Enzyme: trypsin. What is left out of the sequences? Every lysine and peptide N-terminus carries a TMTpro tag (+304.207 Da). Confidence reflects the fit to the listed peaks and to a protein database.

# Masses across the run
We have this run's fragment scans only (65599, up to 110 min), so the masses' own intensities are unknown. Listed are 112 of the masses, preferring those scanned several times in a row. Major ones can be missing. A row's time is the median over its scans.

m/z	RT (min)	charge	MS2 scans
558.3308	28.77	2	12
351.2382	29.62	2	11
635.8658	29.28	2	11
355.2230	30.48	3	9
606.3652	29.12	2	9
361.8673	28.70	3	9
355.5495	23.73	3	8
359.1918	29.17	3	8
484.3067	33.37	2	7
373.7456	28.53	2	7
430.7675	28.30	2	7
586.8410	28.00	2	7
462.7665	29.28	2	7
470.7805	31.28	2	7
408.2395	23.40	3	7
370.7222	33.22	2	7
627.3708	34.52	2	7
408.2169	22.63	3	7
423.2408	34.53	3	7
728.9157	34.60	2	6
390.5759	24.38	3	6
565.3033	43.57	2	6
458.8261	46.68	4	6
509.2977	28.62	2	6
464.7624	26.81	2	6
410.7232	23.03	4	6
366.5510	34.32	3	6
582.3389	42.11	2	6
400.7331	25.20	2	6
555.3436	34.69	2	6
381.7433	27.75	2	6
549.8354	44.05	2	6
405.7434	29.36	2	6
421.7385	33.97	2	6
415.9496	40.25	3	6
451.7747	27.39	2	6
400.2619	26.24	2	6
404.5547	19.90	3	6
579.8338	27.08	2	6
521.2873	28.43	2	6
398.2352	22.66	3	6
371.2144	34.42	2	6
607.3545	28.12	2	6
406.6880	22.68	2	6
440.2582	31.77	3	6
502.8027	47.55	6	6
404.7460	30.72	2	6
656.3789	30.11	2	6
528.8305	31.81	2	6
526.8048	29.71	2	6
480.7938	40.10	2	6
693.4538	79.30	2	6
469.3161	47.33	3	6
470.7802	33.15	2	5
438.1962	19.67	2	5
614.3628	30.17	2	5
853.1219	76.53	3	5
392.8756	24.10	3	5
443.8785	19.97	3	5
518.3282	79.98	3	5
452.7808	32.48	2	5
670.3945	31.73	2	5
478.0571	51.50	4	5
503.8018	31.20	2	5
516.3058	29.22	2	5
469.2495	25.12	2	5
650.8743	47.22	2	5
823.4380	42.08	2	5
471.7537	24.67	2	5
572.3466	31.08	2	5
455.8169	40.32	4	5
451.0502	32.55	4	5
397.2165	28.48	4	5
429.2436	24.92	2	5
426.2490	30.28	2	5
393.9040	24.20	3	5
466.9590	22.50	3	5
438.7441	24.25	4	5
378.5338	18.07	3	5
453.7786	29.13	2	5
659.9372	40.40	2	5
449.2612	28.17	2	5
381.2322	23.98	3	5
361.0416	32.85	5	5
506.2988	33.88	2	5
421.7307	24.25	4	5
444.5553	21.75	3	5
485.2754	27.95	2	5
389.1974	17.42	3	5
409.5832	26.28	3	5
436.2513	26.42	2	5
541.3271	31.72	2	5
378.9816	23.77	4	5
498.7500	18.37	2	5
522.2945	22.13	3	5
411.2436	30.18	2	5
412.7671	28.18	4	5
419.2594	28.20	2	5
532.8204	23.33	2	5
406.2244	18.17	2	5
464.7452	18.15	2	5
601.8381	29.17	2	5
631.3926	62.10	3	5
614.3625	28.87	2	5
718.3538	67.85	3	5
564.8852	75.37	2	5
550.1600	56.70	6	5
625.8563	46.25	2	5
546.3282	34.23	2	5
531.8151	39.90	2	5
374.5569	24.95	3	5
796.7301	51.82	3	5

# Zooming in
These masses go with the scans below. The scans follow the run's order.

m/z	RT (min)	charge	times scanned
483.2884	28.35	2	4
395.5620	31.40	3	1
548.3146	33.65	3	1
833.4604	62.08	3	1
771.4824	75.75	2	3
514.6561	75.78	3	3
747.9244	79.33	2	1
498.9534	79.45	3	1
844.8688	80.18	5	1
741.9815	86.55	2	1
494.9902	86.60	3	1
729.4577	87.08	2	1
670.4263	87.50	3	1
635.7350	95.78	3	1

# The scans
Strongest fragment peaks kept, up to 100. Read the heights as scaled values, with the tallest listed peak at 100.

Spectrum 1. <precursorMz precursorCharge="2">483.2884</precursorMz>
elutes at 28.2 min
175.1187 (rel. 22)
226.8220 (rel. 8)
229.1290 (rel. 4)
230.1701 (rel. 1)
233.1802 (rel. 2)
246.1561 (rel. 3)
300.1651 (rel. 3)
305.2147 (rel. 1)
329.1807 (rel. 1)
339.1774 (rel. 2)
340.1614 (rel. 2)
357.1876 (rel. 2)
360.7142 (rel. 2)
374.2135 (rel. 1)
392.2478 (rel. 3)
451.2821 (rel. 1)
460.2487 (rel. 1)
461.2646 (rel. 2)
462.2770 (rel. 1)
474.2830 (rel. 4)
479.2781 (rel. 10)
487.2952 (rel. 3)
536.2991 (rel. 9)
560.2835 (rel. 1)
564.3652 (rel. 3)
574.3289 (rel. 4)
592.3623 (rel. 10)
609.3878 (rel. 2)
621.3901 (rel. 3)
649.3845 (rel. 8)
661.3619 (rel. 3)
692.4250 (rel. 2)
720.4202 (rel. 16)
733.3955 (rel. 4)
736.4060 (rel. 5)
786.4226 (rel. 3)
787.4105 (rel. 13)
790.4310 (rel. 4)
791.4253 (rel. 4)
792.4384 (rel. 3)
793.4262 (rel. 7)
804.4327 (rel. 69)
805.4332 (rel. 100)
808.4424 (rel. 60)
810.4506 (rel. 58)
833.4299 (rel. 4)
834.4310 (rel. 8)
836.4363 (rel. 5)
Best candidate: SSGIAAR
How sure: very high, 99%
Not ruled out: n/a
Peak assignments:
175.1187 y1
229.1290 y2-NH3
246.1561 y2
300.1651 y3-NH3
305.2147 whole tag
392.2478 b1
451.2821 a2
461.2646 b2-H2O
474.2830 prec-H2O^2
479.2781 b2
487.2952 y5
536.2991 b3
574.3289 y6
621.3901 a4
649.3845 b4
692.4250 a5
720.4202 b5

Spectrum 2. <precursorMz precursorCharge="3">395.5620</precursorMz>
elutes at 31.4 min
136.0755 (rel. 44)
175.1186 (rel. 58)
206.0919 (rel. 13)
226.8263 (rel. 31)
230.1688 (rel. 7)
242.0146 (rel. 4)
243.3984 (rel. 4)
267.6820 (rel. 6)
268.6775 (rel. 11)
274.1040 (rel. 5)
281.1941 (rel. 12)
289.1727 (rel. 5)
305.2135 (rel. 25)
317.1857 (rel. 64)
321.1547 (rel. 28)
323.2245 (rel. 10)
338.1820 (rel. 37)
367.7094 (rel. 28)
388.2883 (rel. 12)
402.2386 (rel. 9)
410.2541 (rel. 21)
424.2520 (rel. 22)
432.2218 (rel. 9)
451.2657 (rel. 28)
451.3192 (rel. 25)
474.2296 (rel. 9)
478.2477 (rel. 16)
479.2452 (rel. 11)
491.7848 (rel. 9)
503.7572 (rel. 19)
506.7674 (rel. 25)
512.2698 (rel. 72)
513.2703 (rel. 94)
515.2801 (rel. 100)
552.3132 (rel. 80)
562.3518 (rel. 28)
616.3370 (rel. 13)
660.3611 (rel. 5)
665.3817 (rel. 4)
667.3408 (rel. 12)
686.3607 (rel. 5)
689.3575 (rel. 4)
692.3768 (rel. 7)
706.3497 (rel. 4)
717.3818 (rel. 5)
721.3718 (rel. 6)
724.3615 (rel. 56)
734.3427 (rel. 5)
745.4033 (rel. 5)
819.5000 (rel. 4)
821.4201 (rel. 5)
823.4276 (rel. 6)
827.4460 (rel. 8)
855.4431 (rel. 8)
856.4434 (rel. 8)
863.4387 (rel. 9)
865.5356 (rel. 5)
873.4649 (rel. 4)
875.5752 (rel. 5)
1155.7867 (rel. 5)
Best candidate: RGDTLYR
How sure: very high, 99%
Not ruled out: n/a
Peak assignments:
136.0755 imm Y
175.1186 y1
274.1040 int. GDT
305.2135 whole tag
317.1857 b3^2
321.1547 y2-NH3
338.1820 y2
367.7094 b4^2
424.2520 b5^2
451.2657 y3
552.3132 y4
616.3370 b3-NH3
667.3408 y5
706.3497 y6-H2O
717.3818 b4-NH3
724.3615 y6

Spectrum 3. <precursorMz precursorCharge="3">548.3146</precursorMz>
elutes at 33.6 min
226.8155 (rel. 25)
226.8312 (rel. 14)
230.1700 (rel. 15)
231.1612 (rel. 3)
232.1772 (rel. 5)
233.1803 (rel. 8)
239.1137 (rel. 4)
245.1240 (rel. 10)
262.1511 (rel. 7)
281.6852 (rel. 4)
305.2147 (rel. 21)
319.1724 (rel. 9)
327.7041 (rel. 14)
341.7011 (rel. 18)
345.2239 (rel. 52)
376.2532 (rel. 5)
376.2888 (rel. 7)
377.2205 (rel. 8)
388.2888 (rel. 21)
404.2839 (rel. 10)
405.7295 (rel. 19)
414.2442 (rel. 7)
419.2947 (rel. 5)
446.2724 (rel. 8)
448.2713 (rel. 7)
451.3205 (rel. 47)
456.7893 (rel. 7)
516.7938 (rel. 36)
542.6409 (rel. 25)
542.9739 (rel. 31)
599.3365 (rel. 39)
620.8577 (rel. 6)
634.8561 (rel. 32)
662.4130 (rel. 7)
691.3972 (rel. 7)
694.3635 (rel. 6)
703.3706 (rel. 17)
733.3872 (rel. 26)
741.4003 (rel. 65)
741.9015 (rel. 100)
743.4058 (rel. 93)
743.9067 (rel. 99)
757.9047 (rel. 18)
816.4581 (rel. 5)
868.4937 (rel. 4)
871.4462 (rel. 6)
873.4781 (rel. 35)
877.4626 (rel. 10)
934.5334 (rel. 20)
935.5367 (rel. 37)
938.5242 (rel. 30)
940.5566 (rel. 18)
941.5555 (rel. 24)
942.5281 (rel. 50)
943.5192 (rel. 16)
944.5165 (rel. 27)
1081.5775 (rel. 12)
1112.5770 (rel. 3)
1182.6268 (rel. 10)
Best candidate: RTHAGIEQAISR
How sure: very high, 99%
Not ruled out: n/a
Peak assignments:
231.1612 b1^2
245.1240 y2-NH3
262.1511 y2
281.6852 b2^2
305.2147 whole tag
341.7011 b3-NH3^2
377.2205 b4-NH3^2
405.7295 b5-NH3^2
414.2442 b5^2
446.2724 y4
542.6409 prec-NH3^3
542.9739 prec-NH3^3 iso1
599.3365 b8^2
634.8561 b9^2
691.3972 b10^2
703.3706 y6
816.4581 y7
873.4781 y8
940.5566 b6
944.5165 y9
1081.5775 y10
1182.6268 y11

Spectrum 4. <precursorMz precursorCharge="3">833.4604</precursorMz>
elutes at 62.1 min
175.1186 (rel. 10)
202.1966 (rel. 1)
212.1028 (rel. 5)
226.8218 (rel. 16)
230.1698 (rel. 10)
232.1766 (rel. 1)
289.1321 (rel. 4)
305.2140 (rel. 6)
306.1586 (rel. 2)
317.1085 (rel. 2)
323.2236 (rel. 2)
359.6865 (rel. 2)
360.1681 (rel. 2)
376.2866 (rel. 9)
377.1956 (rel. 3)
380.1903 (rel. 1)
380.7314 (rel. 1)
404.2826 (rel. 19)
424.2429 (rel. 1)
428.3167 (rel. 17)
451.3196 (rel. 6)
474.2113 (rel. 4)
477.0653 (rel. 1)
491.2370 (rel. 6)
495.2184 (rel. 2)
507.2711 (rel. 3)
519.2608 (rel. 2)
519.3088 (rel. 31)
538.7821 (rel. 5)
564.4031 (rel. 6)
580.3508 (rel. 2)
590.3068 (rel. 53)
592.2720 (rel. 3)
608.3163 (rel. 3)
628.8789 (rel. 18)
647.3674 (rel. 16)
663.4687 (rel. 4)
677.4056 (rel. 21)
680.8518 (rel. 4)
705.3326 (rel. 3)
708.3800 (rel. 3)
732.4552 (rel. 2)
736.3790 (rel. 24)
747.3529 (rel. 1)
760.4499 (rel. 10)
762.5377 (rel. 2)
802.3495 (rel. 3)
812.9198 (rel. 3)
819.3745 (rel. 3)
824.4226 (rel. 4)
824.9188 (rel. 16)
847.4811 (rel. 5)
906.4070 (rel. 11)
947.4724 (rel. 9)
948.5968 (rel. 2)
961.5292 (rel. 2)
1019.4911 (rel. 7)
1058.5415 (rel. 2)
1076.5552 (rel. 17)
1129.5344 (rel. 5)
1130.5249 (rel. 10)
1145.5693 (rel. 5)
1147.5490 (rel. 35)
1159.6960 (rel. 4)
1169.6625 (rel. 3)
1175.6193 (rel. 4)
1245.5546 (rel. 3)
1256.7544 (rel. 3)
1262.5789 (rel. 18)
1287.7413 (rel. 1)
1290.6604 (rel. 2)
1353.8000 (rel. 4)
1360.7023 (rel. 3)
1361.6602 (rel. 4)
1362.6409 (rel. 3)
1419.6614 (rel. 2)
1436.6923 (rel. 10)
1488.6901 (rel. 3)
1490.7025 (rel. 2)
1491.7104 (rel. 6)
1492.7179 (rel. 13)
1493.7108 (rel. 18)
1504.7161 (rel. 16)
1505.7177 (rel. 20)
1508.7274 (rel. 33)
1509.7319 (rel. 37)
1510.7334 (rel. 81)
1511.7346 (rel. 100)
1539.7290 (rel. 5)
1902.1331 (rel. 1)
Best candidate: SDTQPNPTPPPNADVVLK
How sure: very high, 99%
Not ruled out: n/a
Peak assignments:
305.2140 whole tag
451.3196 y1
507.2711 b2
564.4031 y2
580.3508 y8^2
590.3068 b3-H2O
608.3163 b3
628.8789 y9^2
663.4687 y3
677.4056 y10^2
708.3800 a4
736.3790 b4
762.5377 y4
947.4724 b6
948.5968 y6
1145.5693 b8
1159.6960 y8
1256.7544 y9
1353.8000 y10
Probably co-isolated: VDQLSNDVNAMR, 2+, precursor 833.43. Ions: y1 175.1186, y2 306.1586, y3 377.1956, y4 491.2370, b2 519.3088, b3 647.3674, y6 705.3326, b4 760.4499, y7 819.3745, b5 847.4811, y8 906.4070, b6 961.5292, y9 1019.4911, b7 1076.5552, y10 1147.5490, b8 1175.6193, y11 1262.5789, b10 1360.7023

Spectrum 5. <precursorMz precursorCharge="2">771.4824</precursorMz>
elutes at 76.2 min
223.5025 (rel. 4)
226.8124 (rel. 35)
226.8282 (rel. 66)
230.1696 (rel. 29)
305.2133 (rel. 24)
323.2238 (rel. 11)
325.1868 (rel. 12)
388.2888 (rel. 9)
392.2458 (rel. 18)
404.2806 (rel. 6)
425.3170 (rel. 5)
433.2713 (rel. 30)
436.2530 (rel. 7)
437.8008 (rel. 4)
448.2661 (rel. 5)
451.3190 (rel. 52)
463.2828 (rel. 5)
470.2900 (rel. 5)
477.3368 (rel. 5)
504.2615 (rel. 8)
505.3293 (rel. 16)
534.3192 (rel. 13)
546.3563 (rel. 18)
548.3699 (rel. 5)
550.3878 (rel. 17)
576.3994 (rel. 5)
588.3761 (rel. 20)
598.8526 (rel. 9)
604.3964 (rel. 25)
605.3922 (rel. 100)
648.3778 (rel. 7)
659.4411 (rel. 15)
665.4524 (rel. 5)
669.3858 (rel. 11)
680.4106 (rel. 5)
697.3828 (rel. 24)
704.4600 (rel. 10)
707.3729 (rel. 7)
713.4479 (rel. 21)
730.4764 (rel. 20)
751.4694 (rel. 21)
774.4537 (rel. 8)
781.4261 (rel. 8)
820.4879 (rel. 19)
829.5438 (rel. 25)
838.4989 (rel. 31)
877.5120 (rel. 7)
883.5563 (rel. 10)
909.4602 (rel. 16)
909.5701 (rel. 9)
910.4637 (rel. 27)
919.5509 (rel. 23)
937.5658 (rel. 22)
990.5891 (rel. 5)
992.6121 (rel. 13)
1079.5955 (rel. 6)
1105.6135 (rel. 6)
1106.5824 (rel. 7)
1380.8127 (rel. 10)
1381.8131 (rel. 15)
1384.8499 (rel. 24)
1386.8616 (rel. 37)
Best candidate: SLVFSVPGK
How sure: very high, 99%
Not ruled out: n/a
Peak assignments:
305.2133 whole tag
392.2458 b1
451.3190 y1
477.3368 a2
505.3293 b2
576.3994 a3
604.3964 b3
605.3922 y3
704.4600 y4
751.4694 b4
820.4879 b5-H2O
838.4989 b5
909.5701 a6
919.5509 b6-H2O
937.5658 b6
Probably co-isolated: QILAVYVK, 2+, precursor 771.50. Ions: b2 546.3563, y2 550.3878, b3 659.4411, y3 713.4479, b4 730.4764, b5 829.5438, y5 883.5563, b6 992.6121

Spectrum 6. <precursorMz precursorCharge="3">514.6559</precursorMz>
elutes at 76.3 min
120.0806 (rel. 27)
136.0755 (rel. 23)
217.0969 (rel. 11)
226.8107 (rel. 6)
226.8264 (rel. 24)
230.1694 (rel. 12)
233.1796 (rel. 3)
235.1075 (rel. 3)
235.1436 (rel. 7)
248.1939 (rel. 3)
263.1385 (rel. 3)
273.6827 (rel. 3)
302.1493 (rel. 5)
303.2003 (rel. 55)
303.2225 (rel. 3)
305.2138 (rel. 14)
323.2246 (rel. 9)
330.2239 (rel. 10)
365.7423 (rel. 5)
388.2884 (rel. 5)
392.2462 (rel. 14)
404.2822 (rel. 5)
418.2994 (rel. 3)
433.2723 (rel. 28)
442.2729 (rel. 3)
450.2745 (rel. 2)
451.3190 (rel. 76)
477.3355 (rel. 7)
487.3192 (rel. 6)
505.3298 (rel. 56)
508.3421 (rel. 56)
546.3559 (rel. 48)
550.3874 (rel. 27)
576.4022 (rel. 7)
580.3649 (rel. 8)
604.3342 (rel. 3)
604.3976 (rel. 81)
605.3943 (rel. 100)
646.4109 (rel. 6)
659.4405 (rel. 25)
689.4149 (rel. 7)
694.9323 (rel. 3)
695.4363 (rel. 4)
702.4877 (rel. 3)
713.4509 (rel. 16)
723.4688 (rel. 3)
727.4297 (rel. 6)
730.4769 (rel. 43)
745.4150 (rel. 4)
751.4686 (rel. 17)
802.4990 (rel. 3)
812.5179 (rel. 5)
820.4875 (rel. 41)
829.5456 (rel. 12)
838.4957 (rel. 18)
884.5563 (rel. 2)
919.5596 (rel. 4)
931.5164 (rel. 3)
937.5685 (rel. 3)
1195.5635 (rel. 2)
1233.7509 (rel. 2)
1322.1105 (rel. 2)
The same neutral mass as scan 5, at another charge and at about the same time. Recurring here: scan 5's b1, b2, b3, b4, b5, b6, y1 and y3.
Best candidate: SLVFSVPGK
How sure: very high, 99%
Not ruled out: n/a
Peak assignments:
120.0806 imm F
217.0969 int. FS-H2O
235.1075 int. FS
303.2003 y3^2
305.2138 whole tag
392.2462 b1
451.3190 y1
477.3355 a2
487.3192 b2-H2O
505.3298 b2
508.3421 y2
576.4022 a3
604.3976 b3
605.3943 y3
723.4688 a4
751.4686 b4
820.4875 b5-H2O
838.4957 b5
919.5596 b6-H2O
937.5685 b6

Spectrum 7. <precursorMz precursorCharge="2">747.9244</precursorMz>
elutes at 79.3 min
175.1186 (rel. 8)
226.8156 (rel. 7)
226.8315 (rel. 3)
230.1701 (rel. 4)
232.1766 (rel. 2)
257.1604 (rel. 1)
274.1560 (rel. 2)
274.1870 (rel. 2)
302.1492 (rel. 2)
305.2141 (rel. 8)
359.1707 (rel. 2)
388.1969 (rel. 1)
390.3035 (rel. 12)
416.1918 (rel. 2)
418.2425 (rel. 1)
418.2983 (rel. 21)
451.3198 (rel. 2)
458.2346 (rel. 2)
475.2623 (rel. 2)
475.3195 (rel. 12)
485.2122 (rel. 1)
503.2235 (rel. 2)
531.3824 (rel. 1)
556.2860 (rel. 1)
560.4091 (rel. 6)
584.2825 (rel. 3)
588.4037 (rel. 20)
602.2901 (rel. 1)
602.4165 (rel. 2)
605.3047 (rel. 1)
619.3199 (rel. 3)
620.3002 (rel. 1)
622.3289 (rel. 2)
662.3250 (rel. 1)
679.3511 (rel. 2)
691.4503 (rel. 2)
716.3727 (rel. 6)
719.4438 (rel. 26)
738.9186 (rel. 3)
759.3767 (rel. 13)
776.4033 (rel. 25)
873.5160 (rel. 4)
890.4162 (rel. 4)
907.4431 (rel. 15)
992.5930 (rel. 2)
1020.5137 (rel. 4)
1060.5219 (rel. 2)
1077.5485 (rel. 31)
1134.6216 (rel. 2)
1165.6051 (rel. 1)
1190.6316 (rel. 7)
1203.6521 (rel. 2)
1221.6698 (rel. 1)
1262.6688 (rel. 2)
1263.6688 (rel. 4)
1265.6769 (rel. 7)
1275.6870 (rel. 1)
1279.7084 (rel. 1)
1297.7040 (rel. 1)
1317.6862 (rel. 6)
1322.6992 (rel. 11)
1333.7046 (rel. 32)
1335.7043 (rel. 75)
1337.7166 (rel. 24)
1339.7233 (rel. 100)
Best candidate: LGIMPGFGGSVR
How sure: very high, 99%
Not ruled out: n/a
Peak assignments:
175.1186 y1
257.1604 y2-NH3
274.1870 y2
302.1492 int. PGF
305.2141 whole tag
359.1707 int. PGFG
390.3035 a1
416.1918 int. PGFGG
418.2425 y4
418.2983 b1
458.2346 y5-NH3
475.2623 y5
475.3195 b2
503.2235 int. PGFGGS
560.4091 a3
588.4037 b3
605.3047 y6-NH3
622.3289 y6
662.3250 y7-NH3
679.3511 y7
691.4503 a4
719.4438 b4
738.9186 prec-H2O^2
759.3767 y8-NH3
776.4033 y8
873.5160 b6
890.4162 y9-NH3
907.4431 y9
1060.5219 y11-NH3
1077.5485 y11
1134.6216 b9
1203.6521 b10-H2O
1221.6698 b10

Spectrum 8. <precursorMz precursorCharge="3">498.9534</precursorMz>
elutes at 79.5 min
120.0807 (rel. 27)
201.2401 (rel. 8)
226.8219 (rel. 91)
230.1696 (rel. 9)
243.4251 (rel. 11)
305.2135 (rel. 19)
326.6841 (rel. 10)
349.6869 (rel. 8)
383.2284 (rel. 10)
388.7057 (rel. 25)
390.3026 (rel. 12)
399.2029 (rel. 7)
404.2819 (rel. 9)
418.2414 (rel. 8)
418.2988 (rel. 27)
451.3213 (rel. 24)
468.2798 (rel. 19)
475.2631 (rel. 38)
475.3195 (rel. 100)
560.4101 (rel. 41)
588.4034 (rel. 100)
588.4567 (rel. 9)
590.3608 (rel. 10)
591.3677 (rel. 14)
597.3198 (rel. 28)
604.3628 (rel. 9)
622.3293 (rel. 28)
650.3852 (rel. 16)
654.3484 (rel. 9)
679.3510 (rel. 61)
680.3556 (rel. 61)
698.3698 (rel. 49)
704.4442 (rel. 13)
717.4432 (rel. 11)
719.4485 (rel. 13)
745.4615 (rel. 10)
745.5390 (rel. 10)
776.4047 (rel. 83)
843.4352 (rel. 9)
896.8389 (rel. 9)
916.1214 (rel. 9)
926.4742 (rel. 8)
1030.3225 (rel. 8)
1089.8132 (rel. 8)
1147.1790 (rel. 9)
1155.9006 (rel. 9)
Same neutral mass as scan 7, at another charge and at about the same time. Recurring here: that scan's b2, b3, b4, y4, y5, y6, y7 and y8.
Best candidate: LGIMPGFGGSVR
How sure: very high, 99%
Not ruled out: n/a
Peak assignments:
120.0807 imm F
305.2135 whole tag
388.7057 y8^2
390.3026 a1
399.2029 int. GIMP
418.2414 y4
418.2988 b1
475.2631 y5
475.3195 b2
560.4101 a3
588.4034 b3
622.3293 y6
679.3510 y7
719.4485 b4
776.4047 y8

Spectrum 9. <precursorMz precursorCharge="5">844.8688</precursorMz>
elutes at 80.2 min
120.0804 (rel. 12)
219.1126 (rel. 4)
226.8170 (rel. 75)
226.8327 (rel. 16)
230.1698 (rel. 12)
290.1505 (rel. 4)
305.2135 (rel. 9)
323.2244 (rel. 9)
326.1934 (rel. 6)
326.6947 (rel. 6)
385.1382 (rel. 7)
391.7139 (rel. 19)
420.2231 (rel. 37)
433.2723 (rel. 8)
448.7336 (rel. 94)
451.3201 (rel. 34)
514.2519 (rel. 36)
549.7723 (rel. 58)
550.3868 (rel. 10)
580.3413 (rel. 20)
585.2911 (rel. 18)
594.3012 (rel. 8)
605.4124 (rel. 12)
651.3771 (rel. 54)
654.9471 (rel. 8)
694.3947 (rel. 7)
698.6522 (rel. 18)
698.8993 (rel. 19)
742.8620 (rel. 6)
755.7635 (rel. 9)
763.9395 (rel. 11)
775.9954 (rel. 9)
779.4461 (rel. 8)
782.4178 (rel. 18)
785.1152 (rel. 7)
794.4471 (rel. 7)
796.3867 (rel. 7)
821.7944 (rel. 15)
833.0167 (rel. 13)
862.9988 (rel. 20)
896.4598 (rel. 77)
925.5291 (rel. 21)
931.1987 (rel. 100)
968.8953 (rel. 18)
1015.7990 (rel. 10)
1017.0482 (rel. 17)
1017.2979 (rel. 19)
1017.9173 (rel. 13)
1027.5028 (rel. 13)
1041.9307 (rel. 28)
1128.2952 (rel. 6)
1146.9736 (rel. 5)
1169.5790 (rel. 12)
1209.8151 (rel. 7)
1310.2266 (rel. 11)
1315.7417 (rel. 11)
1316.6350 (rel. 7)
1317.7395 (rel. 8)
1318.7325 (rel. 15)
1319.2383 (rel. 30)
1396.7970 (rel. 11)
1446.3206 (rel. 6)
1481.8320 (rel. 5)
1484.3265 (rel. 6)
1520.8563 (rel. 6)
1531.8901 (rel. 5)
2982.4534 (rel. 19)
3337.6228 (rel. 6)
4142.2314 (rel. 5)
Best candidate: GAFAMGGMAAFIPSKDEEHNNQVLNKVK
How sure: very high, 99%
Not ruled out: n/a
Peak assignments:
120.0804 imm F
290.1505 int. AFA
305.2135 whole tag
433.2723 b2
451.3201 y1
550.3868 y2
580.3413 b3
605.4124 y5^2
651.3771 b4
654.9471 y6^2
775.9954 y8^2
782.4178 b5
833.0167 y9^2
896.4598 b7
931.1987 y16^3
968.8953 y17^3
1017.9173 y18^3
1027.5028 b8
1146.9736 y23^3
1169.5790 b10
1209.8151 y5
1316.6350 b11

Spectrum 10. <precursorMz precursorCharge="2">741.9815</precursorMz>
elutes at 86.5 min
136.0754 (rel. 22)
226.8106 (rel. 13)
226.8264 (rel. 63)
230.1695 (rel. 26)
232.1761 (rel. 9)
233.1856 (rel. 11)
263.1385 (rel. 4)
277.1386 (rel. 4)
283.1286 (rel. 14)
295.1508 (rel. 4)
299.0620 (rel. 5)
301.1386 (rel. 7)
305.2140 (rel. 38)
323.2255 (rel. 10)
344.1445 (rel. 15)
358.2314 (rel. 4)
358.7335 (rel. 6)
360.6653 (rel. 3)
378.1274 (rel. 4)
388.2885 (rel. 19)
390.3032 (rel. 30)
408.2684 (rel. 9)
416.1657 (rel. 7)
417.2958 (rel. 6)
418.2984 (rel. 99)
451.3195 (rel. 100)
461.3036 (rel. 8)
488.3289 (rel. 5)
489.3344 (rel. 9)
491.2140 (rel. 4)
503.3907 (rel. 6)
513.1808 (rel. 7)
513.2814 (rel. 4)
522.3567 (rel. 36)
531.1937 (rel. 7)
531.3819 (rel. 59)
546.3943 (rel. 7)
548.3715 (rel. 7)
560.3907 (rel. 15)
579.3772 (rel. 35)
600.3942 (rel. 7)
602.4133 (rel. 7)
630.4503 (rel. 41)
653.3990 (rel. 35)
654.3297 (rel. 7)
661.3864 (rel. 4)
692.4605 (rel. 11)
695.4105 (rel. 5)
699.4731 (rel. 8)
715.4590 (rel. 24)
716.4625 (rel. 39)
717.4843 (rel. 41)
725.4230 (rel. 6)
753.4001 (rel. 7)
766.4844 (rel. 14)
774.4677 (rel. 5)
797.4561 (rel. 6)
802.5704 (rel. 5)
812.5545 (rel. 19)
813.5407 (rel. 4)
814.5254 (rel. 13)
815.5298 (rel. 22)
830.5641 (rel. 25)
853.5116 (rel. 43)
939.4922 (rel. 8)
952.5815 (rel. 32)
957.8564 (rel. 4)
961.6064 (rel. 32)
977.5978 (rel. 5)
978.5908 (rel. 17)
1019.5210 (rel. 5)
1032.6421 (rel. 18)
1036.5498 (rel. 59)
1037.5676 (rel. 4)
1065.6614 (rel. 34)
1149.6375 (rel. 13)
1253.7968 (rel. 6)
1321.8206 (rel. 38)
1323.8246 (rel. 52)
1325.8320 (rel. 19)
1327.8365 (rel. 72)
Best candidate: IIVSLMAK
How sure: very high, 99%
Not ruled out: n/a
Peak assignments:
305.2140 whole tag
390.3032 a1
418.2984 b1
451.3195 y1
503.3907 a2
522.3567 y2
531.3819 b2
630.4503 b3
653.3990 y3
699.4731 b4-H2O
717.4843 b4
766.4844 y4
802.5704 a5
812.5545 b5-H2O
830.5641 b5
853.5116 y5
952.5815 y6
961.6064 b6
1032.6421 b7
1065.6614 y7
Probably co-isolated: LALNVYVLPSVVNEVHR, 3+, precursor 742.77. Ions: b2 489.3344, y5 654.3297, b4 716.4625, y6 753.4001, b5 815.5298, b6 978.5908, y9 1036.5498, y10 1149.6375

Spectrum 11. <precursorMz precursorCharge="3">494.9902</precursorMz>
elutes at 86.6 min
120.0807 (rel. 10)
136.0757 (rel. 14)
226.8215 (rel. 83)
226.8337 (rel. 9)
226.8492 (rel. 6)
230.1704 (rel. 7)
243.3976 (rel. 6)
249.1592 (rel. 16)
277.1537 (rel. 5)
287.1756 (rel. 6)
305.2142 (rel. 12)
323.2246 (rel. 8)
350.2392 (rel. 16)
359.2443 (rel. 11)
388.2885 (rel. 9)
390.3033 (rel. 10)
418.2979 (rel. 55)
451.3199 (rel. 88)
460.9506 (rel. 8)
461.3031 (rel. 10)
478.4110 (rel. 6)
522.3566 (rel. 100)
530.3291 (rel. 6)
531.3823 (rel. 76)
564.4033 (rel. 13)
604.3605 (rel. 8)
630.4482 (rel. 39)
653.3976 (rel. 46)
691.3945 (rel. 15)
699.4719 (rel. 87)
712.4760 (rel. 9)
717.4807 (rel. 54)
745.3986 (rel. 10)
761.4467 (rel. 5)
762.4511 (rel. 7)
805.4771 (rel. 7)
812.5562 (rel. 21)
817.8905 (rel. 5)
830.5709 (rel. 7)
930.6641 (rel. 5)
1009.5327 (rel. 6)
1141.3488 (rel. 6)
The same neutral mass as scan 10, at another charge and at about the same time. Shared peaks include that scan's b1, b2, b3, b4, b5, y1, y2 and y3.
Best candidate: IIVSLMAK
How sure: very high, 99%
Not ruled out: n/a
Peak assignments:
305.2142 whole tag
390.3033 a1
418.2979 b1
451.3199 y1
522.3566 y2
531.3823 b2
630.4482 b3
653.3976 y3
699.4719 b4-H2O
717.4807 b4
812.5562 b5-H2O
830.5709 b5

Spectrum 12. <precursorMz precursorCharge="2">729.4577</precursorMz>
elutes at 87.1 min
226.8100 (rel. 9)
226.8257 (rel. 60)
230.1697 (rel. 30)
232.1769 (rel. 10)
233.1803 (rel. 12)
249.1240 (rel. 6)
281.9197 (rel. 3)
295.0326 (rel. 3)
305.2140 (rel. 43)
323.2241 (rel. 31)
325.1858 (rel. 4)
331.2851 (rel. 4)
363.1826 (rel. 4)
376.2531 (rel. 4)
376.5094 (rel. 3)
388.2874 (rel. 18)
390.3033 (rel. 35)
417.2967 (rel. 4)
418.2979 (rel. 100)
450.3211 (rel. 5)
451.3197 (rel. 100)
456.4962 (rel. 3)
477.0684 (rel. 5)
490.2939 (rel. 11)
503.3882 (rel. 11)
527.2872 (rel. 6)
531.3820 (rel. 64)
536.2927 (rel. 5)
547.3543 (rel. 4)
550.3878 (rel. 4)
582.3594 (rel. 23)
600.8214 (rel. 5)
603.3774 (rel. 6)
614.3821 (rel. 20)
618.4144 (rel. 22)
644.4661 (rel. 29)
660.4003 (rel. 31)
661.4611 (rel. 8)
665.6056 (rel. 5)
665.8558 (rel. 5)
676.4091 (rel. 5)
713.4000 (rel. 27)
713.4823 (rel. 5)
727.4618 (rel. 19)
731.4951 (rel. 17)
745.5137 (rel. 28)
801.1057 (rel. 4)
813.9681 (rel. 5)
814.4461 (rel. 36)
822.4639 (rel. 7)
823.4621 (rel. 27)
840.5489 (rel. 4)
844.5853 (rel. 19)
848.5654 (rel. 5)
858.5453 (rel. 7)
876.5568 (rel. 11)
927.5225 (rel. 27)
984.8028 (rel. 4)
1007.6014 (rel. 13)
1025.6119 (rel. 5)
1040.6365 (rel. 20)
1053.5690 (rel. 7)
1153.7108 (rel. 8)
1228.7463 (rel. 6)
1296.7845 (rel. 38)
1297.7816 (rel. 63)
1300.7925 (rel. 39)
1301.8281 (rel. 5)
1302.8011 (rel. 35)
Best candidate: LILTMMK
How sure: very high, 99%
Not ruled out: n/a
Peak assignments:
305.2140 whole tag
390.3033 a1
418.2979 b1
451.3197 y1
503.3882 a2
531.3820 b2
582.3594 y2
644.4661 b3
713.4000 y3
745.5137 b4
814.4461 y4
858.5453 b5-H2O
876.5568 b5
1007.6014 b6

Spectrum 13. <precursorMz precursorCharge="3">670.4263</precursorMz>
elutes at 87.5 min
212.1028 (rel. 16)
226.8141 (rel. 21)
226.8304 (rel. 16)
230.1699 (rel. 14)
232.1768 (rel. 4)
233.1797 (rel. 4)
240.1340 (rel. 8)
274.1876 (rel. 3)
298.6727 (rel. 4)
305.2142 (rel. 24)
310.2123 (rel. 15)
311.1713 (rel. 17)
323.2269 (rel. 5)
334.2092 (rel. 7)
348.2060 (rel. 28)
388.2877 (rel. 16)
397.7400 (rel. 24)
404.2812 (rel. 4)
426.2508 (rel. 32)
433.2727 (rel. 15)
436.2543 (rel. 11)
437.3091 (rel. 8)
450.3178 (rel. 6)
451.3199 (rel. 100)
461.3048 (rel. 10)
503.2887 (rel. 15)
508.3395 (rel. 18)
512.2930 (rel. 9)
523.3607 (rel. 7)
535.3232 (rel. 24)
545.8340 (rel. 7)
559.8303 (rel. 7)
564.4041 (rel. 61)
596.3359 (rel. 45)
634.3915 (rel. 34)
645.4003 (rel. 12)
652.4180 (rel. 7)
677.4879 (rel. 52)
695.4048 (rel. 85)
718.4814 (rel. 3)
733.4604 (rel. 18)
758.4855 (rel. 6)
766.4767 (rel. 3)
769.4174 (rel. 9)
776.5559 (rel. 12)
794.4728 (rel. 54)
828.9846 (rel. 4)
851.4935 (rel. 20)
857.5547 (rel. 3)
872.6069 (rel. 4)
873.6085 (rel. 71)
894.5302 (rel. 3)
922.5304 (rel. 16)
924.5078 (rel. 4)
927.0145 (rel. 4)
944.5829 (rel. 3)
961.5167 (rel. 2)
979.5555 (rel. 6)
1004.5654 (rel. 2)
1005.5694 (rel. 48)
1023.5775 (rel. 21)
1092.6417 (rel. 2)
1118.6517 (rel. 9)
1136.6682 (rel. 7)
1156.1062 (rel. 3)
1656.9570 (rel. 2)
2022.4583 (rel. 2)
Best candidate: QYVVGATLPVLLK
How sure: very high, 99%
Not ruled out: n/a
Peak assignments:
305.2142 whole tag
310.2123 int. LPV
433.2727 b1
437.3091 y5^2
451.3199 y1
564.4041 y2
596.3359 b2
677.4879 y3
695.4048 b3
766.4767 a4
776.5559 y4
794.4728 b4
851.4935 b5
873.6085 y5
894.5302 a6
922.5304 b6
1005.5694 b7-H2O
1023.5775 b7
1118.6517 b8-H2O
1136.6682 b8

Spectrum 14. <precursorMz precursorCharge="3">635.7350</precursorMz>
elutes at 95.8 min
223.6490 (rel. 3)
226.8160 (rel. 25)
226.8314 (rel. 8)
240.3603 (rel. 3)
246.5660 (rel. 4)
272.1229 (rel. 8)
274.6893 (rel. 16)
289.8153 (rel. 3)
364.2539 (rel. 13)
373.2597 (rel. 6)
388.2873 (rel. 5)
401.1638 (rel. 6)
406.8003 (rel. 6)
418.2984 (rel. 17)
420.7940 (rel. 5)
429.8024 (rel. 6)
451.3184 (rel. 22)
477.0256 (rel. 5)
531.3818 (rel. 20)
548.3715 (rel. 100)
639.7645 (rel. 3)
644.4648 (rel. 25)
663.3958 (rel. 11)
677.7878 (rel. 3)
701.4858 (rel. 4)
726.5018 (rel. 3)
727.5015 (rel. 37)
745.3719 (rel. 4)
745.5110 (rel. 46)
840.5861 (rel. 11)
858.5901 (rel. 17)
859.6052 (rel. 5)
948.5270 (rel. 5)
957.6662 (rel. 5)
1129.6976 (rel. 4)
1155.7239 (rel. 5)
Best candidate: LILTLVGDLDPK
How sure: very high, 99%
Not ruled out: n/a
Peak assignments:
272.1229 int. VGD
274.6893 y2^2
401.1638 int. GDLD
418.2984 b1
451.3184 y1
531.3818 b2
548.3715 y2
644.4648 b3
663.3958 y3
727.5015 b4-H2O
745.5110 b4
840.5861 b5-H2O
858.5901 b5
948.5270 y6
957.6662 b6
1129.6976 b8

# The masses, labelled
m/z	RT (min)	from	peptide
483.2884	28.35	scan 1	SSGIAAR
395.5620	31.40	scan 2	RGDTLYR
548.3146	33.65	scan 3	RTHAGIEQAISR
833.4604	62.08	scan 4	SDTQPNPTPPPNADVVLK
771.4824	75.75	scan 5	SLVFSVPGK
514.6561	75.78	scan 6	SLVFSVPGK
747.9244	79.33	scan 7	LGIMPGFGGSVR
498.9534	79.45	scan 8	LGIMPGFGGSVR
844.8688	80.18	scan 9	GAFAMGGMAAFIPSKDEEHNNQVLNKVK
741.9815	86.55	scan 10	IIVSLMAK
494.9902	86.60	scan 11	IIVSLMAK
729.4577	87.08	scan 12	LILTMMK
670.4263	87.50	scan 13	QYVVGATLPVLLK
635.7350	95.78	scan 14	LILTLVGDLDPK